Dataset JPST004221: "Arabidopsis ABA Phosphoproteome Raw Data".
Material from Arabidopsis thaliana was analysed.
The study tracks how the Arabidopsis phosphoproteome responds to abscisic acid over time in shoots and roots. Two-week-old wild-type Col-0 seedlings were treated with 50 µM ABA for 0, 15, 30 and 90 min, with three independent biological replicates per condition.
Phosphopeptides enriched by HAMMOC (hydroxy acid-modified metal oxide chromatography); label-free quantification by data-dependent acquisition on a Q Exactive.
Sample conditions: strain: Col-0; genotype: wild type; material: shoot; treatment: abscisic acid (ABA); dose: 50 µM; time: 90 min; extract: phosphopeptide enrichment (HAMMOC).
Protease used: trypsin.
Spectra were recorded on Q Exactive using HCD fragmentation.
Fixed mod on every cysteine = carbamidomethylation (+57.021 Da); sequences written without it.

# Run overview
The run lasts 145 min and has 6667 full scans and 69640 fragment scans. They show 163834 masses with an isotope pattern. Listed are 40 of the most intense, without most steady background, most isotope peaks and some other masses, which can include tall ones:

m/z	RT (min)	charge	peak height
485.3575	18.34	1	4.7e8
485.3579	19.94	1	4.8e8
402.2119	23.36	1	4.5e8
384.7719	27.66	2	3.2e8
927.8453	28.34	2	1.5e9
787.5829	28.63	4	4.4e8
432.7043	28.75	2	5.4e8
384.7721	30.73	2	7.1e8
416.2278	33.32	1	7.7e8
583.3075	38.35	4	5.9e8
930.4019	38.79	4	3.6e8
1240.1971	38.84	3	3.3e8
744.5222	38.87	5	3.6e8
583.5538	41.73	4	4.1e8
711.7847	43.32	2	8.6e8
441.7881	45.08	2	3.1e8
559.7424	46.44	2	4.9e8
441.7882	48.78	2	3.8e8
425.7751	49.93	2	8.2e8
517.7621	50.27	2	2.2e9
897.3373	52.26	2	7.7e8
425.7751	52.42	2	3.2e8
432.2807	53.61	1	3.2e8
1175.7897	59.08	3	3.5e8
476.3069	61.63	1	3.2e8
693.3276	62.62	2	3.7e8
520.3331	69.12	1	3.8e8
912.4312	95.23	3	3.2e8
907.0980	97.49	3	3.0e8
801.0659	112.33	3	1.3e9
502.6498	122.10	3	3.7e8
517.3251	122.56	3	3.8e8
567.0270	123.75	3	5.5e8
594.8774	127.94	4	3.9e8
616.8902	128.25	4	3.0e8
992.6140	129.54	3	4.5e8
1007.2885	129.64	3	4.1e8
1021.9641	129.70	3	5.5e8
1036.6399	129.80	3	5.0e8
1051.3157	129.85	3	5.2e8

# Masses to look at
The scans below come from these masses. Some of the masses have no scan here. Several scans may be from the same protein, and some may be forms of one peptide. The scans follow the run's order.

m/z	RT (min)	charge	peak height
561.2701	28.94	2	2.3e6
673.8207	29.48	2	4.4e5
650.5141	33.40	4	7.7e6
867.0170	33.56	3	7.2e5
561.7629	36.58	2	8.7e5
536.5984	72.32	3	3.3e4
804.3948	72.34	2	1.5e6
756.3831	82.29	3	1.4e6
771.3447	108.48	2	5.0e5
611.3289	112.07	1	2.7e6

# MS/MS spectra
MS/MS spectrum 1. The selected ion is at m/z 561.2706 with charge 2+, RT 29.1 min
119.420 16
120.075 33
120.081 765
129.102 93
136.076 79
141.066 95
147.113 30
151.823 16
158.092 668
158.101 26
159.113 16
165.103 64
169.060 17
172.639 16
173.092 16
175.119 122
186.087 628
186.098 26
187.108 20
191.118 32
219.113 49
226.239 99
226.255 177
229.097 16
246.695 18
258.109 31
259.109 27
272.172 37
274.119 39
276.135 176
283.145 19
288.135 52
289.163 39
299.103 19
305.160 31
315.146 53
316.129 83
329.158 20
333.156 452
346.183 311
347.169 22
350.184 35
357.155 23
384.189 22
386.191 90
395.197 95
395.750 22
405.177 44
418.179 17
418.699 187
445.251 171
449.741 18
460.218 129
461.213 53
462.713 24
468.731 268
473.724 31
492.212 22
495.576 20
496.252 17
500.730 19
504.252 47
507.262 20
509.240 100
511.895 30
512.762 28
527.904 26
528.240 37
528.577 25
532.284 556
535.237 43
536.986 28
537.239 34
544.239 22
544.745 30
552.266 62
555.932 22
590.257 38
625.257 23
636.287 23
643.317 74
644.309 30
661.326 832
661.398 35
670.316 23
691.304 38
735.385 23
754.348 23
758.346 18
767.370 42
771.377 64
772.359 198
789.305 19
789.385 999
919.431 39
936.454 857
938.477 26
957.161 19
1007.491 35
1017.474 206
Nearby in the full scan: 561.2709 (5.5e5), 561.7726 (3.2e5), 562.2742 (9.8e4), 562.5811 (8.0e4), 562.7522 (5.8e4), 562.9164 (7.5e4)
Assigned peaks: 120.081 is F immonium | 158.092 is a2 | 159.113 is SV-CO internal | 169.060 is b2-NH3 | 175.119 is y1 | 186.087 is b2 | 187.108 is SV internal | 191.118 is AF-CO internal | 219.113 is AF internal | 258.109 is QE internal | 276.135 is FQ internal | 289.163 is y2 | 305.160 is a3 | 315.146 is b3-H2O | 316.129 is b3-NH3 | 329.158 is y3-NH3 | 333.156 is b3 | 346.183 is y3 | 347.169 is AFQ internal | 386.191 is y7-H2O^2 | 395.197 is y7^2 | 405.177 is FQE internal | 445.251 is y4 | 460.218 is y8-NH3^2 | 461.213 is b4 | 468.731 is y8^2 | 492.212 is FQES internal | 504.252 is y9^2 | 532.284 is y5 | 552.266 is parent-H2O^2 | 590.257 is b5 | 643.317 is y6-H2O | 661.326 is y6 | 758.346 is b7-H2O | 771.377 is y7-H2O | 772.359 is y7-NH3 | 789.385 is y7 | 919.431 is y8-NH3 | 936.454 is y8 | 1007.491 is y9
Best candidate: NAFQESVGNR - very high

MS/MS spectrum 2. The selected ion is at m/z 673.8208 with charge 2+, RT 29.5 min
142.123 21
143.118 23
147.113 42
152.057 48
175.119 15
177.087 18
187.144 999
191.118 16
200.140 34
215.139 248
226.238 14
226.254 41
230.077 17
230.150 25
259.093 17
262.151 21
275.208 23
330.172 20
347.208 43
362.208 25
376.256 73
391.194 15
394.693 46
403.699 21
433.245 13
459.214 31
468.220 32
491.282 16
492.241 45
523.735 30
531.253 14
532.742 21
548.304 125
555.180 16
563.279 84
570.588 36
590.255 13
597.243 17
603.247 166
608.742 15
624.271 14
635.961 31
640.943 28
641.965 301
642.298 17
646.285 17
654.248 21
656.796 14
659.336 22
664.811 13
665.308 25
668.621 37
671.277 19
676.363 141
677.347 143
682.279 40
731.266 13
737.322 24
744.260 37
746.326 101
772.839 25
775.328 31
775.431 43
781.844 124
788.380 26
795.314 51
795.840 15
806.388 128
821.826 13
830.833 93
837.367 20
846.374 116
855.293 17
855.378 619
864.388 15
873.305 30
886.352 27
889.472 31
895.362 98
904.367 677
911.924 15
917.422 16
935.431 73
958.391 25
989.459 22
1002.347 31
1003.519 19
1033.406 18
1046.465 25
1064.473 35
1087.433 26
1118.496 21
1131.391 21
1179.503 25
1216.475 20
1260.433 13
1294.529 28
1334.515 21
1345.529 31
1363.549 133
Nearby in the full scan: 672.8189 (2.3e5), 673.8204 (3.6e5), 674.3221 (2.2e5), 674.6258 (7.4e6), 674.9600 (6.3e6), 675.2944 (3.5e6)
Assigned peaks: 175.119 is y1 | 230.077 is b2 | 262.151 is y2 | 330.172 is y6-NH3^2 | 391.194 is y3 | 492.241 is y4 | 555.180 is b5-NH3 | 563.279 is y5 | 654.248 is b6-NH3 | 659.336 is y6-NH3 | 664.811 is parent-H2O^2 | 665.308 is parent-NH3^2 | 671.277 is b6 | 676.363 is y6 | 775.431 is y7 | 889.472 is y8 | 1003.519 is y9
Best candidate: DNNNNVLATESR - very high

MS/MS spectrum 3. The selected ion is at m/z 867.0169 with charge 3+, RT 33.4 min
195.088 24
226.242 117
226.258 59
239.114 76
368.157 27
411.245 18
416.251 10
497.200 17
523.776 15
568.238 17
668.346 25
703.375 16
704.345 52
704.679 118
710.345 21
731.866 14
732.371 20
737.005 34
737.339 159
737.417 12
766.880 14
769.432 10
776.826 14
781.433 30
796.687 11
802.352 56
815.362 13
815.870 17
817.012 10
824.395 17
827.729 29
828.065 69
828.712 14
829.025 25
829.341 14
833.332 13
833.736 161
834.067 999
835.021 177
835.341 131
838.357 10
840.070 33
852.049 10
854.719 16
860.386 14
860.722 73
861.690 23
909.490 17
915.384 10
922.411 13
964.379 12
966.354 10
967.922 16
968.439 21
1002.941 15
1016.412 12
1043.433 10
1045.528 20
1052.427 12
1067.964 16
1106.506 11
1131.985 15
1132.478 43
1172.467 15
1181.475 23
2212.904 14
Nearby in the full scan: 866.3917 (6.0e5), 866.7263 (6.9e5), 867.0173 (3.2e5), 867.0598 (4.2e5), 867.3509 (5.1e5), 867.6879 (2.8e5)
Assigned peaks: 239.114 is b2 | 368.157 is b3 | 411.245 is y3 | 497.200 is b4 | 523.776 is y9^2 | 568.238 is b5 | 668.346 is y6 | 710.345 is y12^2 | 781.433 is y7 | 802.352 is y14-H3PO4^2 | 833.332 is y21^3 | 909.490 is y8 | 964.379 is y16-NH3^2 | 966.354 is b16^2 | 1002.941 is y18-H3PO4^2 | 1016.412 is y17^2 | 1131.985 is y20-H3PO4^2 | 1172.467 is y20-NH3^2
Best candidate: THEEASQDS[Phospho]DEDEHQLAADVHR - moderate or THEEAS[Phospho]QDSDEDEHQLAADVHR - very low
The fragments leave the site open.

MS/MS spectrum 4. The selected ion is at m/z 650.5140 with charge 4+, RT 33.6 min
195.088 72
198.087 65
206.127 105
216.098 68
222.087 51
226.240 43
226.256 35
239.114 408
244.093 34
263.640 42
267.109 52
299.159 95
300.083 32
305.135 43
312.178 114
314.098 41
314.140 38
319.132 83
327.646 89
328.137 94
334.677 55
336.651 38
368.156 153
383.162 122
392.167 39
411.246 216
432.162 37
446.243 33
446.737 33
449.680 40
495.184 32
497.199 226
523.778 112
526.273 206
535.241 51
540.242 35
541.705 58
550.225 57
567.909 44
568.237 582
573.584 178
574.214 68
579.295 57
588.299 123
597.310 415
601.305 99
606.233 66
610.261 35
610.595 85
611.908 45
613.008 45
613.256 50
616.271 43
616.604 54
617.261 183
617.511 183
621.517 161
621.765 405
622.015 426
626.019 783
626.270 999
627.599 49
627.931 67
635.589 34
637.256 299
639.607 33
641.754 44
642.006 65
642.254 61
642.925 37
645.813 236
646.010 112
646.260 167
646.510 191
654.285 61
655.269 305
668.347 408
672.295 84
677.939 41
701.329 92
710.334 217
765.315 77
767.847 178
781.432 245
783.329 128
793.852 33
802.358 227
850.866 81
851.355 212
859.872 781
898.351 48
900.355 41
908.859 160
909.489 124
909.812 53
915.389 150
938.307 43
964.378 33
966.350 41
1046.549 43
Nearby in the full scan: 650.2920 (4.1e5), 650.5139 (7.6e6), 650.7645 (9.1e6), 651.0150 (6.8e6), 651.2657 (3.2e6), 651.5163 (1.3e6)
Assigned peaks: 198.087 is SQ-H2O internal | 206.127 is y3^2 | 216.098 is SQ internal | 239.114 is b2 | 244.093 is QD internal | 263.640 is y4^2 | 267.109 is HE internal | 299.159 is y5^2 | 312.178 is y2 | 319.132 is b6-H2O^2 | 328.137 is b6^2 | 334.677 is y6^2 | 368.156 is b3 | 383.162 is b7-H2O^2 | 392.167 is b7^2 | 411.246 is y3 | 446.243 is y8-H2O^2 | 446.737 is y8-NH3^2 | 449.680 is b8^2 | 497.199 is b4 | 523.778 is y9^2 | 526.273 is y4 | 540.242 is a5 | 541.705 is b10-H3PO4^2 | 550.225 is b5-H2O | 568.237 is b5 | 579.295 is y5-H2O | 588.299 is y10^2 | 597.310 is y5 | 626.019 is parent-H3PO4^4 | 626.270 is parent-H3PO4^4 M+1 | 637.256 is b6-H2O | 645.813 is y11^2 | 646.010 is parent-H2O^4 | 646.260 is parent-NH3^4 | 646.510 is parent-NH3^4 M+1 | 655.269 is b6 | 668.347 is y6 | 677.939 is y17^3 | 701.329 is y12-H2O^2 | 710.334 is y12^2 | 765.315 is b7-H2O | 767.847 is y13^2 | 781.432 is y7 | 783.329 is b7 | 802.358 is y14-H3PO4^2 | 859.872 is y15-H3PO4^2 | 898.351 is b8 | 900.355 is y15-NH3^2 | 908.859 is y15^2 | 909.489 is y8 | 909.812 is b15^2 | 964.378 is y16-NH3^2 | 966.350 is b16^2 | 1046.549 is y9
Best candidate: THEEASQDS[Phospho]DEDEHQLAADVHR - very high

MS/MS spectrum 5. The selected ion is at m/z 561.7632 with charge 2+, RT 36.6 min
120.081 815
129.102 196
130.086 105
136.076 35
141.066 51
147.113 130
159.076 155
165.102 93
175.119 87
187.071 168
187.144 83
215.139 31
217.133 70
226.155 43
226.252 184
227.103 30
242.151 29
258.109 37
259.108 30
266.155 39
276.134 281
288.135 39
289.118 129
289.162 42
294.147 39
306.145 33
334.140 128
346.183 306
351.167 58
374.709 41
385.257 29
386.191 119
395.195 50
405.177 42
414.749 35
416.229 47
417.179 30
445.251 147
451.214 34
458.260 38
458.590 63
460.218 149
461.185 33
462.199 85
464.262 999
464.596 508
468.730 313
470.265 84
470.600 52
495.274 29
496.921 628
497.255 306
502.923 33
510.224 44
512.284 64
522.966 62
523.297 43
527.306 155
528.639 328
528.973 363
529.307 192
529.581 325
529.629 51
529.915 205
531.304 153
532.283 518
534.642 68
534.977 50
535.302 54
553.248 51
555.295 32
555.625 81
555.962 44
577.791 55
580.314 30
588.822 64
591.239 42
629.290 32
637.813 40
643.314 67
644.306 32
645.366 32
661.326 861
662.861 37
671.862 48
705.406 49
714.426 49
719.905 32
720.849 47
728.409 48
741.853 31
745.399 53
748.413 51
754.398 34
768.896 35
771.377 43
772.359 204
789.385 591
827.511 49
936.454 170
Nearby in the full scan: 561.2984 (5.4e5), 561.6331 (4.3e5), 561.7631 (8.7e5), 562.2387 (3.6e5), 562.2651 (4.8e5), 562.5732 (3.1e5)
Against scan 1, this peptide measures about 0.99 Da heavier. Recurring here: scan 1's y3, y4, y5, y6, y7, y7^2, y8 and y8^2. Shifted by that mass: scan 1's b2 to 187.071, b3 to 334.140, b4 to 462.199, b5 to 591.239.
Assigned peaks: 120.081 is F immonium | 159.076 is a2 | 175.119 is y1 | 187.071 is b2 | 289.162 is y2 | 306.145 is a3 | 334.140 is b3 | 346.183 is y3 | 386.191 is y7-H2O^2 | 395.195 is y7^2 | 405.177 is FQE internal | 445.251 is y4 | 460.218 is y8-NH3^2 | 462.199 is b4 | 468.730 is y8^2 | 532.283 is y5 | 553.248 is parent-NH3^2 | 591.239 is b5 | 643.314 is y6-H2O | 644.306 is y6-NH3 | 661.326 is y6 | 771.377 is y7-H2O | 772.359 is y7-NH3 | 789.385 is y7 | 936.454 is y8
Best candidate: N[Deamidated]AFQESVGNR - very high

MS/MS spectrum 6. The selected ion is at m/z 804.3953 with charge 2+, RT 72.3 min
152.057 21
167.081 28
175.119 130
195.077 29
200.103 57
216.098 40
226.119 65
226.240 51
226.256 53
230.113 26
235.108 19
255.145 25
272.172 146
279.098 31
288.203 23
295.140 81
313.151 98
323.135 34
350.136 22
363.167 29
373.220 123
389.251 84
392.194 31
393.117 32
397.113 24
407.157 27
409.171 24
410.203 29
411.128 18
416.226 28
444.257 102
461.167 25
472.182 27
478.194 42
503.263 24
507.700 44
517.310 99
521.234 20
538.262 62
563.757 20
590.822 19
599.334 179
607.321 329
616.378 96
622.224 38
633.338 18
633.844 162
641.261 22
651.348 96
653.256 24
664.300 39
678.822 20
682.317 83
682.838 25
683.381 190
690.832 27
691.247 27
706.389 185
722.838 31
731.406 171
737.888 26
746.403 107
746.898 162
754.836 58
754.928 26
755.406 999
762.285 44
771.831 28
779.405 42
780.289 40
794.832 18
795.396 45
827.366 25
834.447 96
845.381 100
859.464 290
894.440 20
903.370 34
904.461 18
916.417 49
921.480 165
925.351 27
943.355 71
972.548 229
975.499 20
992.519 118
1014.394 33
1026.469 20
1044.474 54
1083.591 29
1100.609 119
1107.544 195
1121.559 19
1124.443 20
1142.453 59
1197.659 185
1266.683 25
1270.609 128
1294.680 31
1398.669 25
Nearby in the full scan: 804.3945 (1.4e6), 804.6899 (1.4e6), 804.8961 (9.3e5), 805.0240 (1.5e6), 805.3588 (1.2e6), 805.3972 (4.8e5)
Assigned peaks: 175.119 is y1 | 226.119 is b3-H2O | 230.113 is QT internal | 288.203 is y2 | 313.151 is b4-H3PO4 | 389.251 is y3 | 393.117 is b4-H2O | 410.203 is b5-H3PO4 | 411.128 is b4 | 517.310 is y4 | 538.262 is b6-H3PO4 | 590.822 is y10-NH3^2 | 599.334 is y10^2 | 616.378 is y5 | 633.844 is y11-H3PO4^2 | 651.348 is b7-H3PO4 | 682.838 is y11^2 | 683.381 is y12-H3PO4^2 | 731.406 is y6 | 755.406 is parent-H3PO4^2 | 779.405 is b8-H3PO4 | 795.396 is parent-H2O^2 | 859.464 is y7 | 894.440 is b9-H3PO4 | 972.548 is y8 | 1083.591 is y9-NH3 | 1100.609 is y9 | 1121.559 is b11-H3PO4 | 1197.659 is y10 | 1266.683 is y11-H3PO4
Best candidate: GSVS[Phospho]PQLQDVQTLR - very high

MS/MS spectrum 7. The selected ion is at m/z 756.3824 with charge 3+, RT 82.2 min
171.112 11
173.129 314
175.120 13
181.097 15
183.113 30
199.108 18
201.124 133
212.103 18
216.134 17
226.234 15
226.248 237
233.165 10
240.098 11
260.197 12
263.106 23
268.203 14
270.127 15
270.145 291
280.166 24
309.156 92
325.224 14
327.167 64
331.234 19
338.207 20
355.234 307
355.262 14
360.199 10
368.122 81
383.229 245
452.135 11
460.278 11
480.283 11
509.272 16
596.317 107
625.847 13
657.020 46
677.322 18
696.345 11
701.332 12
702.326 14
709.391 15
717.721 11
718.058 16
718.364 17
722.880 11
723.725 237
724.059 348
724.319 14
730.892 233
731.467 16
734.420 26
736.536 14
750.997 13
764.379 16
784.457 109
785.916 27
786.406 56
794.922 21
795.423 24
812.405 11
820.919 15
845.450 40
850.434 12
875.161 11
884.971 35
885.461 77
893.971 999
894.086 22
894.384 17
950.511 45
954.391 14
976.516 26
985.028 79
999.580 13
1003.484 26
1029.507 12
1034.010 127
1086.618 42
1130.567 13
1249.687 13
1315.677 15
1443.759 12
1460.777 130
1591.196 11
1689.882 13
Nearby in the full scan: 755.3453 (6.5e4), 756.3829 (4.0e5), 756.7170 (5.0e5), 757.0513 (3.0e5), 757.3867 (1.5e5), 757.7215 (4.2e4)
Assigned peaks: 171.112 is PT-CO internal | 173.129 is a2 | 181.097 is PT-H2O internal | 183.113 is b2-H2O | 199.108 is PT internal | 201.124 is b2 | 212.103 is PN internal | 216.134 is SK internal | 260.197 is y2 | 270.145 is b3-H3PO4 | 309.156 is PTQ-H2O internal | 325.224 is KPV internal | 327.167 is PTQ internal | 331.234 is y3 | 368.122 is b3 | 383.229 is b4-H3PO4 | 460.278 is y4 | 480.283 is b5-H3PO4 | 677.322 is PNYSSK internal | 709.391 is b7-H3PO4 | 723.725 is parent-H3PO4^3 | 724.059 is parent-H3PO4^3 M+1 | 730.892 is y13^2 | 784.457 is y7 | 785.916 is y14-H2O^2 | 786.406 is y14-NH3^2 | 794.922 is y14^2 | 795.423 is y14^2 M+1 | 845.450 is y15^2 | 884.971 is y16-H2O^2 | 885.461 is y16-NH3^2 | 893.971 is y16^2 | 950.511 is y17^2 | 985.028 is y18-H3PO4^2 | 999.580 is y9 | 1034.010 is y18^2 | 1086.618 is y10 | 1249.687 is y11 | 1443.759 is y13-NH3 | 1460.777 is y13 | 1689.882 is y15
Best candidate: SIS[Phospho]LPTQPNYSSKPVQEALK - very high

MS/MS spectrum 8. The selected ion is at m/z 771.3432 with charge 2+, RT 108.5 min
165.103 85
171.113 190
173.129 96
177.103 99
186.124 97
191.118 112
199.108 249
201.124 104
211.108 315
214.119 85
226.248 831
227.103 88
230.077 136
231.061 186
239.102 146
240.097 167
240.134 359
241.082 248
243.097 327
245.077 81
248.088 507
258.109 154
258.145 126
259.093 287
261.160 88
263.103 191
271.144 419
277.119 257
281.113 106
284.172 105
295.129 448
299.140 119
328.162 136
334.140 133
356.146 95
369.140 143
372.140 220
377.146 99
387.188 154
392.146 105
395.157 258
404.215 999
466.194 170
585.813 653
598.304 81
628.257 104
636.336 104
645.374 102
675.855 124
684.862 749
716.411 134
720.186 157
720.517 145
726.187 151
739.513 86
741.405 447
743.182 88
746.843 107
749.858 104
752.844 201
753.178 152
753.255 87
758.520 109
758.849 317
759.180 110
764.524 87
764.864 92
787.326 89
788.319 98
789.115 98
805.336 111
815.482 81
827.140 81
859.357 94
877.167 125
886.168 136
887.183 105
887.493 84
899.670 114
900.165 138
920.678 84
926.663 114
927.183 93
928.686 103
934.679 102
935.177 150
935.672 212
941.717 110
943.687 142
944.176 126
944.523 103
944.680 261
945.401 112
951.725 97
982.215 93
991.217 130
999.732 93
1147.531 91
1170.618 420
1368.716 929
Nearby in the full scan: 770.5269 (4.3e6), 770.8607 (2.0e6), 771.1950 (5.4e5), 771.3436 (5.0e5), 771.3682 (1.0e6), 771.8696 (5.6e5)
Assigned peaks: 230.077 is y2-H2O | 231.061 is y2-NH3 | 245.077 is b2 | 248.088 is y2 | 377.146 is y3-H2O | 392.146 is b3 | 395.157 is y3 | 466.194 is y4 | 787.326 is b7-H2O | 805.336 is b7 | 859.357 is b8-NH3 | 945.401 is b9-H2O | 1147.531 is b11
Best candidate: EDFLDNAASLAFDN - high

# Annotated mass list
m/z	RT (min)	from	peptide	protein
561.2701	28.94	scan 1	NAFQESVGNR	FAP1
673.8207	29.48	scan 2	DNNNNVLATESR	HOS1
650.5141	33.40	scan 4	THEEASQDS[Phospho]DEDEHQLAADVHR	HOS1
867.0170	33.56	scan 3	THEEASQDS[Phospho]DEDEHQLAADVHR (site uncertain)	HOS1
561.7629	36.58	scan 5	N[Deamidated]AFQESVGNR	FAP1
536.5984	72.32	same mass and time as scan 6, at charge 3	GSVS[Phospho]PQLQDVQTLR	HOS1
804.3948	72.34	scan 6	GSVS[Phospho]PQLQDVQTLR	HOS1
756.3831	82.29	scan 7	SIS[Phospho]LPTQPNYSSKPVQEALK	HOS1
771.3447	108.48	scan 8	EDFLDNAASLAFDN	FAP1
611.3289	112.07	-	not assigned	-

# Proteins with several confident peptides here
- Scans 1, 5 and 8: 2 peptides of Fatty-acid-binding protein 1 (FAP1, Q9M1X2). These scans cover residues 178-187 and 266-279 of its 279 residues.
- Scans 2, 3, 4, 6 and 7: 4 peptides of E3 ubiquitin-protein ligase HOS1 (HOS1, Q84JU6). These scans cover residues 15-34, 120-141, 243-256 and 877-888 of its 927 residues.